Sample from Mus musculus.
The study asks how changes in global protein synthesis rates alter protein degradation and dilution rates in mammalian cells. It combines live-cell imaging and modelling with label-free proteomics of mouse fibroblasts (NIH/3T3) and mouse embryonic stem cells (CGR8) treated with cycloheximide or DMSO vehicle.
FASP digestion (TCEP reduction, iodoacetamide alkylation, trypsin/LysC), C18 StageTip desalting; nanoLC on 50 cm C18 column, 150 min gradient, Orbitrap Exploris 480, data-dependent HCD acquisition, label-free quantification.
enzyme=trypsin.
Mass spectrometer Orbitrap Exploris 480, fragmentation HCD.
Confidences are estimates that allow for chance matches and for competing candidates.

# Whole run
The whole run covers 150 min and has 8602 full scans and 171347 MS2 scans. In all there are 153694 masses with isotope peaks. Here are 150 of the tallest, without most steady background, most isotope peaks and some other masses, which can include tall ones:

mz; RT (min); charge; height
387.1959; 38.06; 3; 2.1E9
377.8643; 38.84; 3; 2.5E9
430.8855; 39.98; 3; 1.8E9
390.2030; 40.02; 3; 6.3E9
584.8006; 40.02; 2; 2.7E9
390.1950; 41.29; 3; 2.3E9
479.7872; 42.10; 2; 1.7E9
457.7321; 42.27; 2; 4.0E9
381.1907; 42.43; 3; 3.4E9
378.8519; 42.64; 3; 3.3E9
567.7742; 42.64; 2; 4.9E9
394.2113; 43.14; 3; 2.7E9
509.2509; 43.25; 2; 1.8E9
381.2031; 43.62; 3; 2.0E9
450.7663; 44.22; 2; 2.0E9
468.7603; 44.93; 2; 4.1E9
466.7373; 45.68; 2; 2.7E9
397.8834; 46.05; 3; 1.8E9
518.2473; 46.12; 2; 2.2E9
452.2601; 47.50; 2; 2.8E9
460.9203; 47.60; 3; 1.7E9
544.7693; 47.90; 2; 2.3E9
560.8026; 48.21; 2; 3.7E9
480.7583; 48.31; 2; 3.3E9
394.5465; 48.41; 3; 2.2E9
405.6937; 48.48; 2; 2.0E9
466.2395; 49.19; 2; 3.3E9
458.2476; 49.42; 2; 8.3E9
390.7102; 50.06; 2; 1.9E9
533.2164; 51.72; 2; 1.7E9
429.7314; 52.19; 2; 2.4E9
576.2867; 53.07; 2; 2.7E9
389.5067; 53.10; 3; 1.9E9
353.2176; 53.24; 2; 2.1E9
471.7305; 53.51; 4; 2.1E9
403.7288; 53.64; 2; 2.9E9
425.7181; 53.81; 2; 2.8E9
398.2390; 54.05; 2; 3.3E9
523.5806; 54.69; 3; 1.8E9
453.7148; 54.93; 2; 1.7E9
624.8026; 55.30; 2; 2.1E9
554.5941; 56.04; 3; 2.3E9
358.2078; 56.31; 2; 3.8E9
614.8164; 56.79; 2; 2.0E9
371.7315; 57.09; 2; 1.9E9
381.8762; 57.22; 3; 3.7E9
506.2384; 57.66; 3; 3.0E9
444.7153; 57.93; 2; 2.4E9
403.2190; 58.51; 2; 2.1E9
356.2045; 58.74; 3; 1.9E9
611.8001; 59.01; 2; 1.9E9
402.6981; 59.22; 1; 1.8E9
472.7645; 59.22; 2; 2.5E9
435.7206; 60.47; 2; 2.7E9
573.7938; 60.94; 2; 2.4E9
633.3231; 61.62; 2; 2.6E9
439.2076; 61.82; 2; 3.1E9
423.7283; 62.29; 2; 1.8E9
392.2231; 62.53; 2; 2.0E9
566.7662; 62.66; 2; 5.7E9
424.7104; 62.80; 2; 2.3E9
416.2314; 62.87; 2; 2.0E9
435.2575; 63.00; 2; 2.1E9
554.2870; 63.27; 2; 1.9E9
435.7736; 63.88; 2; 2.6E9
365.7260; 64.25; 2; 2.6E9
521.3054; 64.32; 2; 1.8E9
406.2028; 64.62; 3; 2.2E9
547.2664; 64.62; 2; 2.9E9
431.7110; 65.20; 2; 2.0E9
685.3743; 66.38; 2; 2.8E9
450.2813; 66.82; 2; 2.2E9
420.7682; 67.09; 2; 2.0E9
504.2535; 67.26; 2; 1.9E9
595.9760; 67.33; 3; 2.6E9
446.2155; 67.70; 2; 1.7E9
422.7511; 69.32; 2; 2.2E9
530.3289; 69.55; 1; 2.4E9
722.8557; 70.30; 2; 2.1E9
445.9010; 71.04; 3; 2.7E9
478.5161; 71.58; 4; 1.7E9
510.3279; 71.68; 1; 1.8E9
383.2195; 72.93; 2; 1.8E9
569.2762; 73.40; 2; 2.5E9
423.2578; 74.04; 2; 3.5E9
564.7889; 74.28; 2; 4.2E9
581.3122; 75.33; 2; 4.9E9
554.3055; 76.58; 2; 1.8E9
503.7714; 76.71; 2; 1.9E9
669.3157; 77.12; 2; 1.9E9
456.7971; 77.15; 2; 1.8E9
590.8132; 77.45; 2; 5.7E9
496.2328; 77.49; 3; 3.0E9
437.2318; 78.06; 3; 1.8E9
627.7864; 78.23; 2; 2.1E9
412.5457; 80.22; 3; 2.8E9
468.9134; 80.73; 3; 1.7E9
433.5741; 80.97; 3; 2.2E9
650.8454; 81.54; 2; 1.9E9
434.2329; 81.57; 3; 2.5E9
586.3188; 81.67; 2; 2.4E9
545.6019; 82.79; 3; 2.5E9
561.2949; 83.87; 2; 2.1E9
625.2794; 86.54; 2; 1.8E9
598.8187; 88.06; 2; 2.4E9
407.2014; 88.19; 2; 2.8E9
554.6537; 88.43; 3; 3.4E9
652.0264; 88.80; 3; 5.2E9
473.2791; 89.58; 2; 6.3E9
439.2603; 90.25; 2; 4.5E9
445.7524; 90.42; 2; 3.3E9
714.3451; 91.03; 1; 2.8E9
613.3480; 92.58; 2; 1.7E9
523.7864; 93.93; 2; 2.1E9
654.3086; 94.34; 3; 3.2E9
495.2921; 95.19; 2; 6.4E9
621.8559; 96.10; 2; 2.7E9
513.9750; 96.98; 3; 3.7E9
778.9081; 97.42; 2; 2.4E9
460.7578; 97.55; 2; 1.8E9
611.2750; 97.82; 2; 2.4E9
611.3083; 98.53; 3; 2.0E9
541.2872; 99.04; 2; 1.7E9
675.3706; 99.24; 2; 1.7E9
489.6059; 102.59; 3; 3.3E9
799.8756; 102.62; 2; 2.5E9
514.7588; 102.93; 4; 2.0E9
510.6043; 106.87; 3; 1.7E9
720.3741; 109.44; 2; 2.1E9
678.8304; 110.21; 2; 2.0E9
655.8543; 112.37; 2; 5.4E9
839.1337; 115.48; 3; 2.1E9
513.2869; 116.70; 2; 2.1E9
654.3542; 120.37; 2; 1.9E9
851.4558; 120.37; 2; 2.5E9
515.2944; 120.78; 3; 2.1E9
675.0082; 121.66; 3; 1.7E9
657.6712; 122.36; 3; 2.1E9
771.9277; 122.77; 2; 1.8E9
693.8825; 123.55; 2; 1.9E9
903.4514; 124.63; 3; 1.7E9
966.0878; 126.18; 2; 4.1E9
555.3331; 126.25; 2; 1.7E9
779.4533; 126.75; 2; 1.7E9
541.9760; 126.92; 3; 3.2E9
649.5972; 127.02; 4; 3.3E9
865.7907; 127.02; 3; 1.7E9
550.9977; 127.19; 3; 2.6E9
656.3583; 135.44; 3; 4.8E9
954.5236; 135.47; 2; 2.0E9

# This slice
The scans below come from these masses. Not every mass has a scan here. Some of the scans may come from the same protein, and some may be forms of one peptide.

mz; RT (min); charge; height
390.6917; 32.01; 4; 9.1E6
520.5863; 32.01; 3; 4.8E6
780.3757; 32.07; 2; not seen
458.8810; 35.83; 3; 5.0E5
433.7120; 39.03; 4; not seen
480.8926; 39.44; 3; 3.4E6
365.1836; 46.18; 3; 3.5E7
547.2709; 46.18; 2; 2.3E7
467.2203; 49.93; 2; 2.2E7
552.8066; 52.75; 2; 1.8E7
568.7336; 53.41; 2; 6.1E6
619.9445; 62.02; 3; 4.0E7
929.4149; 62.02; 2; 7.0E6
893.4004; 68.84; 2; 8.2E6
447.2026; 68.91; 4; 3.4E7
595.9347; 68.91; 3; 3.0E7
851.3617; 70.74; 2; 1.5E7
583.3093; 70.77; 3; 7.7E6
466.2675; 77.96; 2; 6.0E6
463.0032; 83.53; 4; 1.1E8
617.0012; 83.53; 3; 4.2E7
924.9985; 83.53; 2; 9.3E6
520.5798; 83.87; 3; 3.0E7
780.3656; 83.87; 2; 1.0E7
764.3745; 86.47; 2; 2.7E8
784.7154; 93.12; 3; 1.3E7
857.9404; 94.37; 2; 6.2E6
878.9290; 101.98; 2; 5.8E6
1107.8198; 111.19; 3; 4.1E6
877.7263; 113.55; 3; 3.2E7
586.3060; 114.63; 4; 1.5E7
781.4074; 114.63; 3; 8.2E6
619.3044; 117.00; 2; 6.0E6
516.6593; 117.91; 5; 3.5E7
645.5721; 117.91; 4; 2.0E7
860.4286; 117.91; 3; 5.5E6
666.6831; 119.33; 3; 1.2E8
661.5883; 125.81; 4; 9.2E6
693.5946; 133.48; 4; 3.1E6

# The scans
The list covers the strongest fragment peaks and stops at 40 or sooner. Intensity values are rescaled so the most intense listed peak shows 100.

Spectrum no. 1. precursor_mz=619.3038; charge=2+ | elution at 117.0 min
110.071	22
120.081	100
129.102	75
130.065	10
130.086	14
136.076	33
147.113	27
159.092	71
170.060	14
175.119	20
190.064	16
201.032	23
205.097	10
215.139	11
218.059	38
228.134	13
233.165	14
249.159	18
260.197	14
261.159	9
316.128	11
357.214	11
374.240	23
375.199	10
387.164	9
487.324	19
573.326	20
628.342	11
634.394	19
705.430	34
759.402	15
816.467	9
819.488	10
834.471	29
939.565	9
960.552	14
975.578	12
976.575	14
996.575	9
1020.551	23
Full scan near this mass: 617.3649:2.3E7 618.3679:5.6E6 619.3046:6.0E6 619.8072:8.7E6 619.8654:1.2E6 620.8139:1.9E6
Peptide matches:
  GC[Carbamidomethyl]WEAFLNLK 0.99
From: Ankyrin repeat and IBR domain-containing protein 1 (Ankib1, Q6ZPS6)
Fragment assignments: y1 (147.113), y2 (260.197), y3 (374.240), y4 (487.324), y5 (634.394), y6 (705.430), y7 (834.471), y8 (1020.551), b2 (218.059), y1-H2O (129.102), y1-NH3 (130.086), y3-NH3 (357.214), y7-H2O (816.467), a2 (190.064), int(LN) (228.134), int(FL-CO) (233.165), int(FL) (261.159), int(WE) (316.128), int(WEA) (387.164), immonium F (120.081), immonium W (159.092)

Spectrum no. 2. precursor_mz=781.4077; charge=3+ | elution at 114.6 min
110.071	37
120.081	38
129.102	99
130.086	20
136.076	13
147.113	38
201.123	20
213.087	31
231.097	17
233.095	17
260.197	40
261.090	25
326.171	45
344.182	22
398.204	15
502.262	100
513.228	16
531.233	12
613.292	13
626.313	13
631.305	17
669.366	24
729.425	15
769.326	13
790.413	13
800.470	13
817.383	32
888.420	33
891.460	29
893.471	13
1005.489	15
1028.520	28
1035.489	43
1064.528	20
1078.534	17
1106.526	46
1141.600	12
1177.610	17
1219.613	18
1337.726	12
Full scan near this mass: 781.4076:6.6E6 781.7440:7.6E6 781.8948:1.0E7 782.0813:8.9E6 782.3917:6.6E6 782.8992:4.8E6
Peptide matches:
  ESKADIFVDPVLHTAC[Carbamidomethyl]ALDIK 0.90
From: Golgi apparatus protein 1 (Glg1, Q61543)
Fragment assignments: y1 (147.113), y2 (260.197), y7 (790.413), y8 (891.460), y9 (1028.520), y10 (1141.600), y12 (1337.726), y12^2+ (669.366), b9 (1005.489), y1-H2O (129.102), y1-NH3 (130.086), b4-H2O (398.204), b5-H2O (513.228), b6-H2O (626.313), immonium H (110.071), immonium F (120.081)

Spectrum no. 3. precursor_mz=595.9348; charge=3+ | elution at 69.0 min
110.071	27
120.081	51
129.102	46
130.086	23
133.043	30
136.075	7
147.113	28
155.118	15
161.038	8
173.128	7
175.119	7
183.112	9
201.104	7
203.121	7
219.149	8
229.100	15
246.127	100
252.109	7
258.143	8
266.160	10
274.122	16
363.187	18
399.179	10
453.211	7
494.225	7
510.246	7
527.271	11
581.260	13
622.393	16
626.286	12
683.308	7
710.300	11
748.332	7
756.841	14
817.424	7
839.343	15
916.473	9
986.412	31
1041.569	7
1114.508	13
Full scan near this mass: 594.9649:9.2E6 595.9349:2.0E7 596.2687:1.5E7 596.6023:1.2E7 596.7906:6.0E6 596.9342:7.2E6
Peptide matches:
  C[Carbamidomethyl]LFNHKFEESMSEK 0.99
From: Golgi apparatus protein 1 (Glg1, Q61543)
Fragment assignments: y1 (147.113), y3 (363.187), y4 (494.225), y5 (581.260), y6 (710.300), y7 (839.343), y8 (986.412), y9 (1114.508), y10^2+ (626.286), y11^2+ (683.308), y12^2+ (756.841), b2 (274.122), y1-H2O (129.102), y1-NH3 (130.086), y2-H2O (258.143), y12-NH3^2+ (748.332), a1 (133.043), a2 (246.127), int(NH) (252.109), int(HK) (266.160), int(FNH) (399.179), int(FNHK) (527.271), immonium H (110.071), immonium F (120.081)

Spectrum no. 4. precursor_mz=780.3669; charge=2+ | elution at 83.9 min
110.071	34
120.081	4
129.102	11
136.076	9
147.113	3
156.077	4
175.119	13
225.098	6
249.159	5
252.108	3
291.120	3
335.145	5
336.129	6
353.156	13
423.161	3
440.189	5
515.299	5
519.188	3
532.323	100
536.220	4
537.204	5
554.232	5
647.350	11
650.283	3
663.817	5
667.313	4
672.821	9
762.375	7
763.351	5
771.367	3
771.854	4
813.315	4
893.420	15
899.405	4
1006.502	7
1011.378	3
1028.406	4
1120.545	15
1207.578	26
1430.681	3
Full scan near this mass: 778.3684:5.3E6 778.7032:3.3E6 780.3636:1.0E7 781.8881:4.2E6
Peptide matches:
  TNHSNIMDDPFIR 0.99
From: COP9 signalosome complex subunit 2 (Cops2, P61202)
Fragment assignments: y1 (175.119), y4 (532.323), y5 (647.350), y6 (762.375), y7 (893.420), y8 (1006.502), y9 (1120.545), y10 (1207.578), y11^2+ (672.821), b3 (353.156), b4 (440.189), b5 (554.232), b6 (667.313), b9 (1028.406), y4-NH3 (515.299), y11-H2O^2+ (663.817), b3-H2O (335.145), b3-NH3 (336.129), b4-NH3 (423.161), b5-H2O (536.220), b5-NH3 (537.204), b6-NH3 (650.283), b9-NH3 (1011.378), parent-H2O^2+ (771.367), parent-NH3^2+ (771.854), int(HS) (225.098), int(NH) (252.108), immonium H (110.071), immonium F (120.081)

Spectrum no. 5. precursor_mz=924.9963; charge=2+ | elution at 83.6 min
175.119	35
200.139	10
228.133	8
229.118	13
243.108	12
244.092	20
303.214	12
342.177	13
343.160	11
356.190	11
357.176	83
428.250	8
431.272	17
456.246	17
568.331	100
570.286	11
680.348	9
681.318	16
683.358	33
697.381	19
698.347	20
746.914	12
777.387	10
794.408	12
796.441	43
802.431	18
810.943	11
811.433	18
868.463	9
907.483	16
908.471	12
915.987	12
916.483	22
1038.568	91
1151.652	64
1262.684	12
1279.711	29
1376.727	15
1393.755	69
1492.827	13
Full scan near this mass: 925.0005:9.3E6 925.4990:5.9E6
Peptide matches:
  IDQVNQLLELDHQKR 0.99
From: COP9 signalosome complex subunit 2 (Cops2, P61202)
Fragment assignments: y1 (175.119), y2 (303.214), y3 (431.272), y4 (568.331), y5 (683.358), y6 (796.441), y8 (1038.568), y9 (1151.652), y10 (1279.711), y11 (1393.755), y11^2+ (697.381), y12 (1492.827), y12^2+ (746.914), y13^2+ (810.943), y14^2+ (868.463), b2 (229.118), b3 (357.176), b4 (456.246), b5 (570.286), b6 (698.347), b7 (811.433), y10-NH3 (1262.684), y11-NH3 (1376.727), y13-NH3^2+ (802.431), b6-NH3 (681.318), b7-NH3 (794.408), b8-NH3 (907.483), a4 (428.250), parent-H2O^2+ (915.987), parent-NH3^2+ (916.483), int(QV-CO) (200.139), int(QV) (228.133), int(NQ) (243.108), int(DQ) (244.092), int(QVN) (342.177), int(DQV) (343.160), int(NQL) (356.190)

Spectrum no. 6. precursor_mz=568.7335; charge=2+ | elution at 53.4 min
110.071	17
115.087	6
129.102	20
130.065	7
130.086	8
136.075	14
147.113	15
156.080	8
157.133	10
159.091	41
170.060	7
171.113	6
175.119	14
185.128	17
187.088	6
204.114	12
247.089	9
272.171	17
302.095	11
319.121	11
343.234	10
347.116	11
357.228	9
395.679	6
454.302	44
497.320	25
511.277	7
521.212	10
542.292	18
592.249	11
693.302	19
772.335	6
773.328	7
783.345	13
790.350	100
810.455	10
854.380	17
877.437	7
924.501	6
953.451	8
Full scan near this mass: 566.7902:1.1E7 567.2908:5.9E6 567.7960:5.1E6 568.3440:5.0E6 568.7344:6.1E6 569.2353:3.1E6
Peptide matches:
  WC[Carbamidomethyl]PTAGC[Carbamidomethyl]ER 0.99
From: Ankyrin repeat and IBR domain-containing protein 1 (Ankib1, Q6ZPS6)
Fragment assignments: y1 (175.119), y4 (521.212), y5 (592.249), y6 (693.302), y7 (790.350), y7^2+ (395.679), b2 (347.116), y7-H2O (772.335), y7-NH3 (773.328), a2 (319.121), immonium W (159.091)

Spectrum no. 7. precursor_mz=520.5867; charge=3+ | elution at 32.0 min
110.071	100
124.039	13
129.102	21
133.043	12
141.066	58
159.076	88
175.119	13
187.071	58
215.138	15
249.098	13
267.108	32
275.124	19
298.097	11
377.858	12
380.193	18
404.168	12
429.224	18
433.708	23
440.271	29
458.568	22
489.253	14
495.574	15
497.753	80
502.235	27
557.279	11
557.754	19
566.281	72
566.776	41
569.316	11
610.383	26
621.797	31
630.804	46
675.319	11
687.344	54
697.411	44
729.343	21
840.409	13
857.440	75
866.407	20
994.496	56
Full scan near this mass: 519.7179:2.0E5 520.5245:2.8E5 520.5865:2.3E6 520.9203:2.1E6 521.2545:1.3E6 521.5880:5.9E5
Peptide matches:
  GEIEHHC[Carbamidomethyl]SGLHRK 0.99
From: Golgi apparatus protein 1 (Glg1, Q61543)
Fragment assignments: y3 (440.271), y5 (610.383), y6 (697.411), y7 (857.440), y7^2+ (429.224), y8 (994.496), y8^2+ (497.753), y9^2+ (566.281), y10^2+ (630.804), y11^2+ (687.344), y11^3+ (458.568), b2 (187.071), y1-H2O (129.102), y7-NH3 (840.409), y9-H2O^2+ (557.279), y10-H2O^2+ (621.797), a2 (159.076), int(EH-H2O) (249.098), int(EH) (267.108), int(HH) (275.124), int(HC[Carbamidomethyl]) (298.097), int(IEH) (380.193), int(EHH) (404.168), immonium H (110.071), immonium C(cam) (133.043)

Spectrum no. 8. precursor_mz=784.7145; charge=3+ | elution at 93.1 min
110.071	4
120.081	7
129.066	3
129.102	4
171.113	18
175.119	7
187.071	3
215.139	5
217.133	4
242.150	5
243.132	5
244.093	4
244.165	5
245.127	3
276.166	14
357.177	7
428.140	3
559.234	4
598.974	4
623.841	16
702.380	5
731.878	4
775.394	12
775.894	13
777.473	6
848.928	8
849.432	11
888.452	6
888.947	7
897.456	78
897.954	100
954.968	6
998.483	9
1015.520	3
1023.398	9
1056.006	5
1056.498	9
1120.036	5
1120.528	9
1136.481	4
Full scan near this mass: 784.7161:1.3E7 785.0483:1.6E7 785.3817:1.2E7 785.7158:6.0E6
Peptide matches:
  LGADSDPFSTDTLSSRPLSETR 0.99
From: Ankyrin repeat and IBR domain-containing protein 1 (Ankib1, Q6ZPS6)
Fragment assignments: y1 (175.119), y2 (276.166), y6 (702.380), y11^2+ (623.841), y13^2+ (731.878), y14^2+ (775.394), y15^2+ (848.928), y16^2+ (897.456), y17^2+ (954.968), y18^2+ (998.483), y19^2+ (1056.006), y21^2+ (1120.036), b2 (171.113), b3 (242.150), b4 (357.177), b6 (559.234), y9-NH3 (1015.520), y16-H2O^2+ (888.452), y16-NH3^2+ (888.947), int(GA) (129.066), int(AD) (187.071), int(TL) (215.139), int(PF-CO) (217.133), int(GAD) (244.093), int(PF) (245.127), immonium F (120.081), y14^2+ iso1 (775.894), y15^2+ iso1 (849.432), y16^2+ iso1 (897.954), y21^2+ iso1 (1120.528)

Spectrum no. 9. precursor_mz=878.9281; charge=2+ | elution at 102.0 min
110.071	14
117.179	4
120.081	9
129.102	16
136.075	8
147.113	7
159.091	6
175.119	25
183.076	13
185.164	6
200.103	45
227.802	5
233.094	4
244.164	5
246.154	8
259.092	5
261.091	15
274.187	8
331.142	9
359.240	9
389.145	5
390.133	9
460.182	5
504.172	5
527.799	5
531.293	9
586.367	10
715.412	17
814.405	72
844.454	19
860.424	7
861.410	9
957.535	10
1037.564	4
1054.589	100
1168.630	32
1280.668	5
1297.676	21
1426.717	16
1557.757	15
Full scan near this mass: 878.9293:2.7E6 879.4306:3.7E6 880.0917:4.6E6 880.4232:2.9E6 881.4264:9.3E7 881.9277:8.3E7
Peptide matches:
  AQMEENPLEENILAR 0.99
From: Ankyrin repeat and IBR domain-containing protein 1 (Ankib1, Q6ZPS6)
Fragment assignments: y1 (175.119), y2 (246.154), y3 (359.240), y5 (586.367), y6 (715.412), y7 (844.454), y8 (957.535), y9 (1054.589), y9^2+ (527.799), y10 (1168.630), y11 (1297.676), y12 (1426.717), y13 (1557.757), b2 (200.103), b3 (331.142), b4 (460.182), y9-NH3 (1037.564), b2-NH3 (183.076), int(ME-CO) (233.094), int(EE) (259.092), int(ME) (261.091), int(MEE) (390.133), int(MEEN) (504.172)

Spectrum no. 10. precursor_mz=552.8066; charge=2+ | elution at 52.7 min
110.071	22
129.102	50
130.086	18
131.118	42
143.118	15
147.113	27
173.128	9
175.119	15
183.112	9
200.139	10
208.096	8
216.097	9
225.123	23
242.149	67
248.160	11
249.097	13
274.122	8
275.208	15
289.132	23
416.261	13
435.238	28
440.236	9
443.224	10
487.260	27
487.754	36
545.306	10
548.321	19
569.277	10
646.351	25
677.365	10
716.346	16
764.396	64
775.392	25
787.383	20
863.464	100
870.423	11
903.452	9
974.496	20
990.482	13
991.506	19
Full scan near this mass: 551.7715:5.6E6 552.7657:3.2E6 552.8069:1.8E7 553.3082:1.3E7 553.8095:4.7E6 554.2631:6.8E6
Peptide matches:
  IQVSELC[Carbamidomethyl]KK 0.99
From: Golgi apparatus protein 1 (Glg1, Q61543)
Fragment assignments: y1 (147.113), y2 (275.208), y3 (435.238), y4 (548.321), y5 (677.365), y6 (764.396), y7 (863.464), b2 (242.149), y1-H2O (129.102), y1-NH3 (130.086), y8-NH3 (974.496), y8-H2O^2+ (487.260), y8-NH3^2+ (487.754), b2-NH3 (225.123), int(LC[Carbamidomethyl]) (274.122), int(C[Carbamidomethyl]K) (289.132)

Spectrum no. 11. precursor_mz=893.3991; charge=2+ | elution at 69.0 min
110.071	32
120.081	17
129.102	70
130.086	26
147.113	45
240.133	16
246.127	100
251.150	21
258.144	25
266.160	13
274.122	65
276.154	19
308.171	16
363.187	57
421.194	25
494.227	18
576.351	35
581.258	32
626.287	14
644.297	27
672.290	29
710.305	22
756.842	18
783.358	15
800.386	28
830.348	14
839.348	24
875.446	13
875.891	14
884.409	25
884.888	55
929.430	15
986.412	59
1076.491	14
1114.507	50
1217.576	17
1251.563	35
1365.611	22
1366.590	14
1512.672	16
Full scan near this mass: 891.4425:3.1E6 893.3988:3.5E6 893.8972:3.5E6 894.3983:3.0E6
The same neutral mass as scan 3, in a different charge state and at about the same time. Recurring here: that scan's y4, y5, y6, y7, y8, y9, y10^2+ and y12^2+.
Peptide matches:
  C[Carbamidomethyl]LFNHKFEESMSEK 0.99
From: Golgi apparatus protein 1 (Glg1, Q61543)
Fragment assignments: y1 (147.113), y2 (276.154), y3 (363.187), y4 (494.227), y5 (581.258), y6 (710.305), y7 (839.348), y8 (986.412), y9 (1114.507), y10 (1251.563), y10^2+ (626.287), y11 (1365.611), y12 (1512.672), y12^2+ (756.842), b2 (274.122), b3 (421.194), b5 (672.290), b6 (800.386), b8 (1076.491), y1-H2O (129.102), y1-NH3 (130.086), y2-H2O (258.144), b6-NH3 (783.358), a2 (246.127), a5 (644.297), parent-NH3^2+ (884.888), int(HK) (266.160), immonium H (110.071), immonium F (120.081)

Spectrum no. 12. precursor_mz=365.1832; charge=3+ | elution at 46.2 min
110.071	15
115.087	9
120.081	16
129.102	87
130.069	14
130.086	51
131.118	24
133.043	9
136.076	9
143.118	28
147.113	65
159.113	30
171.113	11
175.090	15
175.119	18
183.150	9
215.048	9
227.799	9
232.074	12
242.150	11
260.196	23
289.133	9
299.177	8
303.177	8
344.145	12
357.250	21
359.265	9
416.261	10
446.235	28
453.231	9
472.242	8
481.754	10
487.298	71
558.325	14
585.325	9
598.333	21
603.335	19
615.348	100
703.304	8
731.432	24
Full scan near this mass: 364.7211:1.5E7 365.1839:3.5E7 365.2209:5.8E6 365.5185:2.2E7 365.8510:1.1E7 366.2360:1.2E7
Peptide matches:
  MAC[Carbamidomethyl]KEDVLK 0.99
From: Golgi apparatus protein 1 (Glg1, Q61543)
Fragment assignments: y1 (147.113), y2 (260.196), y3 (359.265), y5 (603.335), y6 (731.432), y7^2+ (446.235), y8^2+ (481.754), y1-H2O (129.102), y1-NH3 (130.086), y5-H2O (585.325), a2 (175.090), int(EDV) (344.145), int(KEDV) (472.242), immonium C(cam) (133.043)

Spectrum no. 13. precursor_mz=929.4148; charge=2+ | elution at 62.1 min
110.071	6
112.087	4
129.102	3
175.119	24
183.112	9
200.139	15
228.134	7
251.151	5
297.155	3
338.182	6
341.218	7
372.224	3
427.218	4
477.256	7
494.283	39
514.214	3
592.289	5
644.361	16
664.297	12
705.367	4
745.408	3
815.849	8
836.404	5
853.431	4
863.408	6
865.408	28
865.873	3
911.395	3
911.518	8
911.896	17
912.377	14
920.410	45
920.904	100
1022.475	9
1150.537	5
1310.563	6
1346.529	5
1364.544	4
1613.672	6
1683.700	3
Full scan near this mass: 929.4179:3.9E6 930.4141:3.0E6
Peptide matches:
  QVSSEC[Carbamidomethyl]QGEMLDYRR 0.90
From: Golgi apparatus protein 1 (Glg1, Q61543)
Fragment assignments: y1 (175.119), y3 (494.283), y6 (853.431), y10^2+ (664.297), y13^2+ (815.849), b2 (228.134), b12 (1364.544), b14 (1683.700), y3-NH3 (477.256), y4-NH3 (592.289), y5-NH3 (705.367), y6-NH3 (836.404), y8-NH3 (1022.475), y9-NH3 (1150.537), y10-NH3 (1310.563), y13-NH3 (1613.672), b3-H2O (297.155), b5-NH3 (514.214), b12-H2O (1346.529), a2 (200.139), parent-H2O^2+ (920.410), parent-NH3^2+ (920.904), immonium R-NH3 (112.087)

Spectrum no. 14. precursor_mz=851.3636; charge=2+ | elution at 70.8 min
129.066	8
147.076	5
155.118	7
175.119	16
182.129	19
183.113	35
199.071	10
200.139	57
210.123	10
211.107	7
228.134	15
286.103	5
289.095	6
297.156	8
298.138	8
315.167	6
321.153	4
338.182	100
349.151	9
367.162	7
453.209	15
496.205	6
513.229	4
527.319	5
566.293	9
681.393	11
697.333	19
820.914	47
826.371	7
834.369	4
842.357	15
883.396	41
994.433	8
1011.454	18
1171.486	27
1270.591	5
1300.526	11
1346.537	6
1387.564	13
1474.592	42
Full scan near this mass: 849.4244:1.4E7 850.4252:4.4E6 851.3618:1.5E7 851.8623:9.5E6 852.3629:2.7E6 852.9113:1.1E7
Relative to scan 13, this peptide measures about 156.10 Da lighter. Recurring here: that scan's b2 and y1. Moved by the same mass: scan 13's y3 to 338.182 (y2 here), y6 to 697.333 (y5 here).
Peptide matches:
  QVSSEC[Carbamidomethyl]QGEMLDYR 0.99
From: Golgi apparatus protein 1 (Glg1, Q61543)
Fragment assignments: y1 (175.119), y2 (338.182), y3 (453.209), y4 (566.293), y5 (697.333), y6 (826.371), y7 (883.396), y8 (1011.454), y9 (1171.486), y10 (1300.526), y11 (1387.564), y12 (1474.592), b2 (228.134), b3 (315.167), y2-NH3 (321.153), y8-NH3 (994.433), b2-H2O (210.123), b2-NH3 (211.107), b3-H2O (297.156), b3-NH3 (298.138), b5-H2O (513.229), b12-H2O (1346.537), a2 (200.139), parent-H2O^2+ (842.357), int(C[Carbamidomethyl]Q) (289.095)

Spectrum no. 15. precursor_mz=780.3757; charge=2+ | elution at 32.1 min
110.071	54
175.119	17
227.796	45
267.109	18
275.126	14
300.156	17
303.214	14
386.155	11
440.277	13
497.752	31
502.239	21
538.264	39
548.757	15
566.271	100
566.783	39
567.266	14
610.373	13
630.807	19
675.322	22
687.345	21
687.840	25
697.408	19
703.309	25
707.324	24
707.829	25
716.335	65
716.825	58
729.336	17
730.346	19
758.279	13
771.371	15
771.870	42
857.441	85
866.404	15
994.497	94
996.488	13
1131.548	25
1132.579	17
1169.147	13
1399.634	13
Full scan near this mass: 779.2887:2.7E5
The same neutral mass as scan 7, at another charge and at about the same time. Shared peaks include that scan's y3, y5, y6, y7, y8, y8^2+, y10^2+ and y11^2+.
Peptide matches:
  GEIEHHC[Carbamidomethyl]SGLHRK 0.99
From: Golgi apparatus protein 1 (Glg1, Q61543)
Fragment assignments: y2 (303.214), y3 (440.277), y5 (610.373), y6 (697.408), y7 (857.441), y8 (994.497), y8^2+ (497.752), y9 (1131.548), y10^2+ (630.807), y11^2+ (687.345), b3 (300.156), b6 (703.309), b12^2+ (707.324), a6 (675.322), parent-H2O^2+ (771.371), parent-NH3^2+ (771.870), int(EH) (267.109), int(HH) (275.126), immonium H (110.071), b12^2+ iso1 (707.829)

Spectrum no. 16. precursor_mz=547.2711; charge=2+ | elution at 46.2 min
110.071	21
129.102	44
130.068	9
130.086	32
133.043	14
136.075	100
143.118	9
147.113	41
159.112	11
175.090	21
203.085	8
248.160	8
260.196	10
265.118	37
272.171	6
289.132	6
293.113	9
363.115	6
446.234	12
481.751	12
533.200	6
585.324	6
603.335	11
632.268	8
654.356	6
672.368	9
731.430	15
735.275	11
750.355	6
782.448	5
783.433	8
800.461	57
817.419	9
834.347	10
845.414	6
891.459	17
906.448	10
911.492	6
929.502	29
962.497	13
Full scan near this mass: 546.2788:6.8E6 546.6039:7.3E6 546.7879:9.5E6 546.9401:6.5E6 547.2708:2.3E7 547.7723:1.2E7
The same neutral mass as scan 12, at another charge and at about the same time. Shared peaks include that scan's y1, y2, y5, y6, y7^2+ and y8^2+.
Peptide matches:
  MAC[Carbamidomethyl]KEDVLK 0.99
From: Golgi apparatus protein 1 (Glg1, Q61543)
Fragment assignments: y1 (147.113), y2 (260.196), y5 (603.335), y6 (731.430), y7 (891.459), y7^2+ (446.234), y8 (962.497), y8^2+ (481.751), b2 (203.085), b3 (363.115), b6 (735.275), b7 (834.347), y1-H2O (129.102), y1-NH3 (130.086), y5-H2O (585.324), a2 (175.090), int(C[Carbamidomethyl]KED) (533.200), immonium C(cam) (133.043)

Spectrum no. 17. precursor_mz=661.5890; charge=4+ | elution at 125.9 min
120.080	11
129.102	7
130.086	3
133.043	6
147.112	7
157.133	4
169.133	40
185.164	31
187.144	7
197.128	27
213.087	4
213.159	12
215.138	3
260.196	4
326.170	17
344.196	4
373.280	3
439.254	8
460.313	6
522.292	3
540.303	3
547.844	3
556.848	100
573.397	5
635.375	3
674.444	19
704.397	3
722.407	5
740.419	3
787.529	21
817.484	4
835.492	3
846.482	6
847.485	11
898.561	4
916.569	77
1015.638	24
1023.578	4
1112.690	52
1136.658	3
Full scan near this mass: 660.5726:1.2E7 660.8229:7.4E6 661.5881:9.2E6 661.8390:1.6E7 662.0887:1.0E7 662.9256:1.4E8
Peptide matches:
  ALKETEGGC[Carbamidomethyl]PDTTFIEDAVHVLLK 0.60
  other 0.40
From: Ankyrin repeat and IBR domain-containing protein 1 (Ankib1, Q6ZPS6), if the peptide is right
Fragment assignments: y1 (147.112), y2 (260.196), y3 (373.280), y3^2+ (187.144), y9 (1023.578), y10 (1136.658), y1-H2O (129.102), y1-NH3 (130.086), a2 (157.133), immonium F (120.080), immonium C(cam) (133.043)

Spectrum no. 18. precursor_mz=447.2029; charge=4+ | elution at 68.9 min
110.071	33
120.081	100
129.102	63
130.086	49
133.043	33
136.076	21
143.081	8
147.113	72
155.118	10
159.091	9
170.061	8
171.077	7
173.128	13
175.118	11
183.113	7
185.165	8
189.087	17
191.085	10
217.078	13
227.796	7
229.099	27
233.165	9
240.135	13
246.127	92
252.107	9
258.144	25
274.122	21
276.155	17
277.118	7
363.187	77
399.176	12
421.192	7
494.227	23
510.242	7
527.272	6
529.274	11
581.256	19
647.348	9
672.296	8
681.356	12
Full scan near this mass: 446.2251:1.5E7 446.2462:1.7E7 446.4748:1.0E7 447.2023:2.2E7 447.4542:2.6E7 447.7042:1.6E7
The same neutral mass as scan 3, in a different charge state and at about the same time. The peaks in common include that scan's b2, y1, y3, y4 and y5.
Peptide matches:
  C[Carbamidomethyl]LFNHKFEESMSEK 0.99
From: Golgi apparatus protein 1 (Glg1, Q61543)
Fragment assignments: y1 (147.113), y2 (276.155), y3 (363.187), y4 (494.227), y5 (581.256), b2 (274.122), b3 (421.192), b5 (672.296), y1-H2O (129.102), y1-NH3 (130.086), y2-H2O (258.144), a1 (133.043), a2 (246.127), int(NH) (252.107), int(FE) (277.118), int(FNH) (399.176), int(FNHK) (527.272), immonium H (110.071), immonium F (120.081)

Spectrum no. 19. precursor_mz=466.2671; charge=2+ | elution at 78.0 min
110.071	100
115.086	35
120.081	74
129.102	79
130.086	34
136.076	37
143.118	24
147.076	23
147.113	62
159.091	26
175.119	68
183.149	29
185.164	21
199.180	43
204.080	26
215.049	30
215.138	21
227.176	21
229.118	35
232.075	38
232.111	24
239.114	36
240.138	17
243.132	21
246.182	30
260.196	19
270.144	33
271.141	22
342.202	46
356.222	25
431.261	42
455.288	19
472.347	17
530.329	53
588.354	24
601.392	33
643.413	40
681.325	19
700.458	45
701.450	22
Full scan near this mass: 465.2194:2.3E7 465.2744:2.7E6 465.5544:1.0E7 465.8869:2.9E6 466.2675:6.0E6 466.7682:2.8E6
Peptide matches:
  AC[Carbamidomethyl]VELLVK 0.99
From: Ankyrin repeat and IBR domain-containing protein 1 (Ankib1, Q6ZPS6)
Fragment assignments: y1 (147.113), y2 (246.182), y4 (472.347), y5 (601.392), y6 (700.458), b2 (232.075), y1-H2O (129.102), y1-NH3 (130.086), a2 (204.080), int(VEL) (342.202), int(VELL) (455.288)

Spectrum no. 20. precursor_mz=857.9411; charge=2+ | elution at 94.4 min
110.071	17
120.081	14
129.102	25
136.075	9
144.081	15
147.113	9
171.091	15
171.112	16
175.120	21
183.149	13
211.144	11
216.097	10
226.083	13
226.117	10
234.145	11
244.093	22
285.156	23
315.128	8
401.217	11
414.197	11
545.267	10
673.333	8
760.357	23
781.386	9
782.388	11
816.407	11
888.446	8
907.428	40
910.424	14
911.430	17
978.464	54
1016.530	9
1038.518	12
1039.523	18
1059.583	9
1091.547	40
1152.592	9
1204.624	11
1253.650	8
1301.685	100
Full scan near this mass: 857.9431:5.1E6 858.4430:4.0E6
Peptide matches:
  WNNQLNSLNQAVVSK 0.60
  other 0.40
From: a variant or close relative of COP9 signalosome complex subunit 2 (Cops2, P61202), if the peptide is right
Fragment assignments: y1 (147.113), y2 (234.145), y10 (1059.583), y1-H2O (129.102)

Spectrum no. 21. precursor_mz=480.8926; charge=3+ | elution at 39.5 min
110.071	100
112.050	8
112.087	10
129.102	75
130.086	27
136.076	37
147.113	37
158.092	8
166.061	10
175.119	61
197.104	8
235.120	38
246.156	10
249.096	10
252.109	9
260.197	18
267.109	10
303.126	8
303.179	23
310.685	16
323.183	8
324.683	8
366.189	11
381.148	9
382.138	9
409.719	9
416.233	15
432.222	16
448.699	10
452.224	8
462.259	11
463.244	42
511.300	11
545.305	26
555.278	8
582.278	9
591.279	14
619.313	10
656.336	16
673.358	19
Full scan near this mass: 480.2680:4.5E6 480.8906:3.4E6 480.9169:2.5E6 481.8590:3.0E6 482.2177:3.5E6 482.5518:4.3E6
Peptide matches:
  NHEHSYQLEQR 0.99
From: Ankyrin repeat and IBR domain-containing protein 1 (Ankib1, Q6ZPS6)
Fragment assignments: y1 (175.119), y2 (303.179), y3 (432.222), y4 (545.305), y5 (673.358), b2 (252.109), b3 (381.148), b5^2+ (303.126), y1-NH3 (158.092), y5-NH3 (656.336), y6-H2O^2+ (409.719), int(HE) (267.109), immonium H (110.071), immonium R-NH3 (112.087), immonium Y (136.076)

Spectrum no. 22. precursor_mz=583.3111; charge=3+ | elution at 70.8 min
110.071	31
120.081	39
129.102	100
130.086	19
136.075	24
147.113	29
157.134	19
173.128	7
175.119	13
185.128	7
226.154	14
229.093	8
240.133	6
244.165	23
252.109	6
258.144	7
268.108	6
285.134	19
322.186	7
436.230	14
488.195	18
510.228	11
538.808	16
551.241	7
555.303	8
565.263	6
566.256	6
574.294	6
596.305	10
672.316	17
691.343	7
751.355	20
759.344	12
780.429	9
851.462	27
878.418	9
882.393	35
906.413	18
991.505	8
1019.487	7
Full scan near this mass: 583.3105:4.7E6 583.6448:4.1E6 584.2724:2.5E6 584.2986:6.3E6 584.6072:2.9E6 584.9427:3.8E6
Peptide matches:
  ALKEDDPKAALSSFQK 0.90
From: COP9 signalosome complex subunit 2 (Cops2, P61202)
Fragment assignments: y1 (147.113), y5 (596.305), y7 (780.429), y8 (851.462), y10^2+ (538.808), b2 (185.128), b6 (672.316), y1-H2O (129.102), y1-NH3 (130.086), y2-NH3 (258.144), b7-H2O (751.355), a2 (157.134), int(KEDD) (488.195), immonium F (120.081)

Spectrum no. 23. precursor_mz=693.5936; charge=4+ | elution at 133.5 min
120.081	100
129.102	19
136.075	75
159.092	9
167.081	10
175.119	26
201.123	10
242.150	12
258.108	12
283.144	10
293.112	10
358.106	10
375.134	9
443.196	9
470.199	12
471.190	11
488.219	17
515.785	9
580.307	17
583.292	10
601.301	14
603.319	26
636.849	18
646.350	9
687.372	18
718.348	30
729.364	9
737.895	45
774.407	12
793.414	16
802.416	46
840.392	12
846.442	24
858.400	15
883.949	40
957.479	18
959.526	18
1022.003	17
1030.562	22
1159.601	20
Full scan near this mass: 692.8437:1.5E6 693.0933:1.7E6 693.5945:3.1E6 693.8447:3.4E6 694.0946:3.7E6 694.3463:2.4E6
Peptide matches:
  QMDLLQEFYETTLEALKDAKNDR 0.99
From: COP9 signalosome complex subunit 2 (Cops2, P61202)
Fragment assignments: y1 (175.119), y5 (603.319), y6 (718.348), y7 (846.442), y8 (959.526), y9 (1030.562), y9^2+ (515.785), y10 (1159.601), y10^2+ (580.307), y11^2+ (636.849), y12^2+ (687.372), y13^2+ (737.895), y14^2+ (802.416), y15^2+ (883.949), y16^2+ (957.479), y17^2+ (1022.003), b3 (375.134), b4 (488.219), b5 (601.301), b6 (729.364), b7 (858.400), y14-H2O^2+ (793.414), b3-NH3 (358.106), b4-NH3 (471.190), b5-H2O (583.292), b7-H2O (840.392), int(LQ) (242.150), int(QE) (258.108), int(YE) (293.112), immonium F (120.081), immonium Y (136.075)

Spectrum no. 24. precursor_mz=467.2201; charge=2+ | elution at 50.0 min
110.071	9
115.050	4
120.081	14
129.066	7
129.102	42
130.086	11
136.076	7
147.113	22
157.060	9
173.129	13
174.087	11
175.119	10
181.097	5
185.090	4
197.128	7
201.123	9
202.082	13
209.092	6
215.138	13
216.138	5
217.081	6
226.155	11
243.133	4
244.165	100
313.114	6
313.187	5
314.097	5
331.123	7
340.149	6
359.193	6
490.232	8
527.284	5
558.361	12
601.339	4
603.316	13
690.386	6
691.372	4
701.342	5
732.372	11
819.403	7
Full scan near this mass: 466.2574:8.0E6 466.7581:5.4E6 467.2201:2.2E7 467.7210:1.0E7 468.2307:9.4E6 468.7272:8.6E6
Peptide matches:
  NSELMDPK 0.99
From: Golgi apparatus protein 1 (Glg1, Q61543)
Fragment assignments: y1 (147.113), y2 (244.165), y3 (359.193), y4 (490.232), y5 (603.316), b2 (202.082), b3 (331.123), y1-H2O (129.102), y1-NH3 (130.086), y2-H2O (226.155), b3-H2O (313.114), b3-NH3 (314.097), a2 (174.087), int(EL-CO) (215.138), int(SE) (217.081), int(EL) (243.133)

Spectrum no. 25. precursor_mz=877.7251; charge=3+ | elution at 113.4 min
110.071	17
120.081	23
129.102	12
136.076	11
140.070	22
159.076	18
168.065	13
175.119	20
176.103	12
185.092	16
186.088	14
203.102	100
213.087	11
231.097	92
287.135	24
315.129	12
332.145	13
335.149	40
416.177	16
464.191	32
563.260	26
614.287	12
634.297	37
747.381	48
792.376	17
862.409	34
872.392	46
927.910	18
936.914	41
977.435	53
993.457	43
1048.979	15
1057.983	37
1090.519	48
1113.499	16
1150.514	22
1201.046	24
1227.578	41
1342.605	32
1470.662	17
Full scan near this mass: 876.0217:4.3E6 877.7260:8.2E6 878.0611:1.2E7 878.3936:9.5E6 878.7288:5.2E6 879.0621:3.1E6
Peptide matches:
  TETGQELEC[Carbamidomethyl]LQDHLDDLAVEC[Carbamidomethyl]R 0.99
From: Golgi apparatus protein 1 (Glg1, Q61543)
Fragment assignments: y1 (175.119), y2 (335.149), y3 (464.191), y4 (563.260), y5 (634.297), y6 (747.381), y7 (862.409), y8 (977.435), y9 (1090.519), y10 (1227.578), y10^2+ (614.287), y11 (1342.605), y12 (1470.662), y13^2+ (792.376), y14^2+ (872.392), y15^2+ (936.914), y16^2+ (993.457), y17^2+ (1057.983), y19^2+ (1150.514), y20^2+ (1201.046), b2 (231.097), b3 (332.145), y15-H2O^2+ (927.910), y17-H2O^2+ (1048.979), y18-NH3^2+ (1113.499), b2-H2O (213.087), a2 (203.102), int(TG) (159.076), int(GQ) (186.088), int(TGQ) (287.135), int(GQE) (315.129), int(ETGQ) (416.177), immonium H (110.071)

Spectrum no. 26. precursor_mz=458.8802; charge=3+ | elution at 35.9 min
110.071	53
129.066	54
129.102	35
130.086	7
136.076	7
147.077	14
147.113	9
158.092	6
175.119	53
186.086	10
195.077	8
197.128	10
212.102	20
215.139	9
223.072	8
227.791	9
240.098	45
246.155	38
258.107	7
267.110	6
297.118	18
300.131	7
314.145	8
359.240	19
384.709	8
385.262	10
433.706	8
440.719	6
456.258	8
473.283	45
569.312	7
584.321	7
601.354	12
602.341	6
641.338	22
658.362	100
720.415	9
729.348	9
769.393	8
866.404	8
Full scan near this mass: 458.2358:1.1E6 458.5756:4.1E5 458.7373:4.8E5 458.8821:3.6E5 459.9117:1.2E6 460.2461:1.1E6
Peptide matches:
  EIEHHC[Carbamidomethyl]SGLHR 0.70
  other 0.30
From: Golgi apparatus protein 1 (Glg1, Q61543), if the peptide is right
Fragment assignments: y1 (175.119), y5 (569.312), y6 (729.348), y7 (866.404), y7^2+ (433.706), y1-NH3 (158.092), a2 (215.139), immonium H (110.071)

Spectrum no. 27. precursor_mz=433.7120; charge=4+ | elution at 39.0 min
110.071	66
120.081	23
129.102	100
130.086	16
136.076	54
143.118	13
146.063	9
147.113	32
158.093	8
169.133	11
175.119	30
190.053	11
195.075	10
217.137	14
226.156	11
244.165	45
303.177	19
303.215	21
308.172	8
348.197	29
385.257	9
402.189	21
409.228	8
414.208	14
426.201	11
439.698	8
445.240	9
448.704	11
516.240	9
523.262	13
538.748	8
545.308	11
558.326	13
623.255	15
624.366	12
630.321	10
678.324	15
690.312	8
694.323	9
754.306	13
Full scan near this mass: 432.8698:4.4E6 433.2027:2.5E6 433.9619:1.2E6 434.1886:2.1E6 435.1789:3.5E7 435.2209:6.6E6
Against scan 21, this peptide measures about 291.16 Da heavier. Shared peaks include scan 21's y1, y2 and y4. Shifted by that mass, divided by the ion's charge: that scan's b5^2+ to 448.704 (b7^2+ here).
Peptide matches:
  YKNHEHSYQLEQR 0.90
From: Ankyrin repeat and IBR domain-containing protein 1 (Ankib1, Q6ZPS6)
Fragment assignments: y1 (175.119), y2 (303.177), y4 (545.308), b7^2+ (448.704), y1-NH3 (158.093), y3-H2O (414.208), b7-H2O^2+ (439.698), immonium H (110.071), immonium Y (136.076)

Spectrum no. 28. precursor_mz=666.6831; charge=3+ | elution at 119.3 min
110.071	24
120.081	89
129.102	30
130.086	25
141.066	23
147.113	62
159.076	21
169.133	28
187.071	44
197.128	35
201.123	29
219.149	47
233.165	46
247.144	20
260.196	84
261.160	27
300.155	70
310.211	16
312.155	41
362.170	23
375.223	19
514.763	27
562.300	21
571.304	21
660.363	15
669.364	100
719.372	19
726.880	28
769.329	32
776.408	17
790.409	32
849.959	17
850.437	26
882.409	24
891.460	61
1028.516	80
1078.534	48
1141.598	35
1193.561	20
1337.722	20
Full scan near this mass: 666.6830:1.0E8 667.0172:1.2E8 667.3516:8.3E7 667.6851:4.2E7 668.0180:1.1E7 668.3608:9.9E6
Relative to scan 2, this peptide measures about 344.17 Da lighter. Recurring here: that scan's y1, y2, y7, y8, y9, y10, y12 and y12^2+.
Peptide matches:
  ADIFVDPVLHTAC[Carbamidomethyl]ALDIK 0.99
From: Golgi apparatus protein 1 (Glg1, Q61543)
Fragment assignments: y1 (147.113), y2 (260.196), y3 (375.223), y6 (719.372), y7 (790.409), y8 (891.460), y9 (1028.516), y9^2+ (514.763), y10 (1141.598), y10^2+ (571.304), y12 (1337.722), y12^2+ (669.364), y13^2+ (726.880), y14^2+ (776.408), b2 (187.071), b3 (300.155), y1-H2O (129.102), y1-NH3 (130.086), y10-H2O^2+ (562.300), y12-H2O^2+ (660.363), a2 (159.076), int(PV-CO) (169.133), int(PV) (197.128), int(FV-CO) (219.149), int(IF-CO) (233.165), int(FV) (247.144), int(IF) (261.160), int(PVL) (310.211), int(VDP) (312.155), int(FVD) (362.170), immonium H (110.071), immonium F (120.081)

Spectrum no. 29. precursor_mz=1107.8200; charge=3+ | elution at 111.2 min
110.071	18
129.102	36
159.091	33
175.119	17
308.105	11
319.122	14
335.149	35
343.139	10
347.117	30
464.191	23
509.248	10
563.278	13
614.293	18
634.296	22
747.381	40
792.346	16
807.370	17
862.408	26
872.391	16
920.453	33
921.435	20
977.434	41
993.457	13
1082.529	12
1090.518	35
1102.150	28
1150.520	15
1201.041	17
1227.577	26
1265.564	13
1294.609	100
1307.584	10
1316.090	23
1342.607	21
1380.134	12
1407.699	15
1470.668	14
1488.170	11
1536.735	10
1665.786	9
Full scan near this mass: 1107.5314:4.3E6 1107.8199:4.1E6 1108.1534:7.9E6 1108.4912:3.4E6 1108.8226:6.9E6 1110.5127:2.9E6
Relative to scan 25, this peptide measures about 690.28 Da heavier. Shared peaks include that scan's y10, y10^2+, y11, y12, y14^2+, y16^2+, y19^2+ and y20^2+.
Peptide matches:
  WC[Carbamidomethyl]SEKTETGQELEC[Carbamidomethyl]LQDHLDDLAVEC[Carbamidomethyl]R 0.99
From: Golgi apparatus protein 1 (Glg1, Q61543)
Fragment assignments: y1 (175.119), y2 (335.149), y3 (464.191), y5 (634.296), y6 (747.381), y7 (862.408), y8 (977.434), y9 (1090.518), y10 (1227.577), y10^2+ (614.293), y11 (1342.607), y12 (1470.668), y14^2+ (872.391), y16^2+ (993.457), y19^2+ (1150.520), y20^2+ (1201.041), y21^2+ (1265.564), y22^2+ (1316.090), y23^2+ (1380.134), y25^2+ (1488.170), b2 (347.117), y22-NH3^2+ (1307.584), a2 (319.122), parent-NH3^3+ (1102.150), immonium H (110.071), immonium W (159.091)
Probably co-isolated: KC[Carbamidomethyl]FIEEIPDETMVIGNYR/2 at m/z 1107.53, with y4 (509.248), b6 (807.370), b7 (920.453), y9 (1082.529), y11 (1294.609), y12 (1407.699), y13 (1536.735), y14 (1665.786)

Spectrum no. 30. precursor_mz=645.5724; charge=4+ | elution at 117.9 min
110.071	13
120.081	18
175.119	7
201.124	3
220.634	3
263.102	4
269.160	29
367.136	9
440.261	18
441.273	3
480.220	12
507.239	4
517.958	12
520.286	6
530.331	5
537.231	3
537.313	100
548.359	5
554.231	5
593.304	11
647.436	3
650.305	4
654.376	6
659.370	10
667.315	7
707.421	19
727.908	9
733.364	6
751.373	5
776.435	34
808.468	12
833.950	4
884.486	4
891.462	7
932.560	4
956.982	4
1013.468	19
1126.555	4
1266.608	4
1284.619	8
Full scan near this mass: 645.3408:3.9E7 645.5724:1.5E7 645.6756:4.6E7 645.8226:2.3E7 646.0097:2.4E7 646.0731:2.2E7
Compared with scan 4, this peptide measures about 1019.54 Da heavier. The peaks in common include that scan's b5, b6 and y1.
Peptide matches:
  TNHSNIMDDPFIREHIEELLR 0.99
From: COP9 signalosome complex subunit 2 (Cops2, P61202)
Fragment assignments: y1 (175.119), y4 (530.331), y5 (659.370), y10^2+ (654.376), y11^2+ (727.908), y12^2+ (776.435), y12^3+ (517.958), y13^2+ (833.950), y14^2+ (891.462), y15^2+ (956.982), b5 (554.231), b6 (667.315), immonium H (110.071), immonium F (120.081)
Probably co-isolated: DNHLLGTFDLTGIPPAPR/3 at m/z 645.34, with b3 (367.136), y4 (440.261), b4 (480.220), y5 (537.313), b5 (593.304), y7 (707.421), b7 (751.373), y8 (808.468), b9 (1013.468), b10 (1126.555), b12 (1284.619)

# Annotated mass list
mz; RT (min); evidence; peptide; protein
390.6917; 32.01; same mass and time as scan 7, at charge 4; GEIEHHC[Carbamidomethyl]SGLHRK; Glg1
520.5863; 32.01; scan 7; GEIEHHC[Carbamidomethyl]SGLHRK; Glg1
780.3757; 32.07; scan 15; GEIEHHC[Carbamidomethyl]SGLHRK; Glg1
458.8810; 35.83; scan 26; EIEHHC[Carbamidomethyl]SGLHR (uncertain); Glg1, if the peptide is right
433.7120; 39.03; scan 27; YKNHEHSYQLEQR; Ankib1
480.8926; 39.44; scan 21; NHEHSYQLEQR; Ankib1
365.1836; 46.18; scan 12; MAC[Carbamidomethyl]KEDVLK; Glg1
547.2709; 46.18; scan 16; MAC[Carbamidomethyl]KEDVLK; Glg1
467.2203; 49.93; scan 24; NSELMDPK; Glg1
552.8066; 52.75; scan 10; IQVSELC[Carbamidomethyl]KK; Glg1
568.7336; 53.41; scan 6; WC[Carbamidomethyl]PTAGC[Carbamidomethyl]ER; Ankib1
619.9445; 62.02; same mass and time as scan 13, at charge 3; QVSSEC[Carbamidomethyl]QGEMLDYRR; Glg1
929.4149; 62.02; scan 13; QVSSEC[Carbamidomethyl]QGEMLDYRR; Glg1
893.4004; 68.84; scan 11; C[Carbamidomethyl]LFNHKFEESMSEK; Glg1
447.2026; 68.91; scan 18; C[Carbamidomethyl]LFNHKFEESMSEK; Glg1
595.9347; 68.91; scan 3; C[Carbamidomethyl]LFNHKFEESMSEK; Glg1
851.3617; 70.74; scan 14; QVSSEC[Carbamidomethyl]QGEMLDYR; Glg1
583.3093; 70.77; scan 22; ALKEDDPKAALSSFQK; Cops2
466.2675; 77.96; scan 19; AC[Carbamidomethyl]VELLVK; Ankib1
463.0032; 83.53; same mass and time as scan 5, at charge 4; IDQVNQLLELDHQKR; Cops2
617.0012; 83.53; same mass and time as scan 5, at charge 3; IDQVNQLLELDHQKR; Cops2
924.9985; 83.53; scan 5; IDQVNQLLELDHQKR; Cops2
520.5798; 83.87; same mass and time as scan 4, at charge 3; TNHSNIMDDPFIR; Cops2
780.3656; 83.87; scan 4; TNHSNIMDDPFIR; Cops2
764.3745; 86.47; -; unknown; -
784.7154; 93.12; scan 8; LGADSDPFSTDTLSSRPLSETR; Ankib1
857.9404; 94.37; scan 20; WNNQLNSLNQAVVSK (uncertain); a variant or close relative of Cops2, if the peptide is right
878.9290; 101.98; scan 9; AQMEENPLEENILAR; Ankib1
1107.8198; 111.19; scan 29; WC[Carbamidomethyl]SEKTETGQELEC[Carbamidomethyl]LQDHLDDLAVEC[Carbamidomethyl]R; Glg1
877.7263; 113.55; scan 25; TETGQELEC[Carbamidomethyl]LQDHLDDLAVEC[Carbamidomethyl]R; Glg1
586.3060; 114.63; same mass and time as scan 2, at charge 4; ESKADIFVDPVLHTAC[Carbamidomethyl]ALDIK; Glg1
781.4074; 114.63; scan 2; ESKADIFVDPVLHTAC[Carbamidomethyl]ALDIK; Glg1
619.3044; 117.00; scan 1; GC[Carbamidomethyl]WEAFLNLK; Ankib1
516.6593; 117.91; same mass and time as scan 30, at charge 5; TNHSNIMDDPFIREHIEELLR; Cops2
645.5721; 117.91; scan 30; TNHSNIMDDPFIREHIEELLR; Cops2
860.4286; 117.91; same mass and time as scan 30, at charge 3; TNHSNIMDDPFIREHIEELLR; Cops2
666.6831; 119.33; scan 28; ADIFVDPVLHTAC[Carbamidomethyl]ALDIK; Glg1
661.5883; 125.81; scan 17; ALKETEGGC[Carbamidomethyl]PDTTFIEDAVHVLLK (uncertain); Ankib1, if the peptide is right
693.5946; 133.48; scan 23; QMDLLQEFYETTLEALKDAKNDR; Cops2

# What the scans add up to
- Scans 1, 6, 8, 9, 19, 21 and 27: 7 peptides of Ankyrin repeat and IBR domain-containing protein 1 (Ankib1, Q6ZPS6). These scans cover residues 160-167, 359-368, 422-430, 606-618, 920-941 and 1031-1045 of its 1085 residues. Scan 17 may belong here too.
- Scans 2, 3, 7, 10, 11, 12, 13, 14, 15, 16, 18, 24, 25, 28 and 29: 11 peptides of Golgi apparatus protein 1 (Glg1, Q61543). These scans cover residues 281-289, 333-346, 410-424, 442-454, 642-668, 753-761, 905-912 and 1052-1072 of its 1175 residues. Scan 26 may belong here too.
- Scans 4, 5, 22, 23 and 30: 5 peptides of COP9 signalosome complex subunit 2 (Cops2, P61202). These scans cover residues 41-56, 124-146, 332-352 and 402-416 of its 443 residues. Scan 20 may belong here too.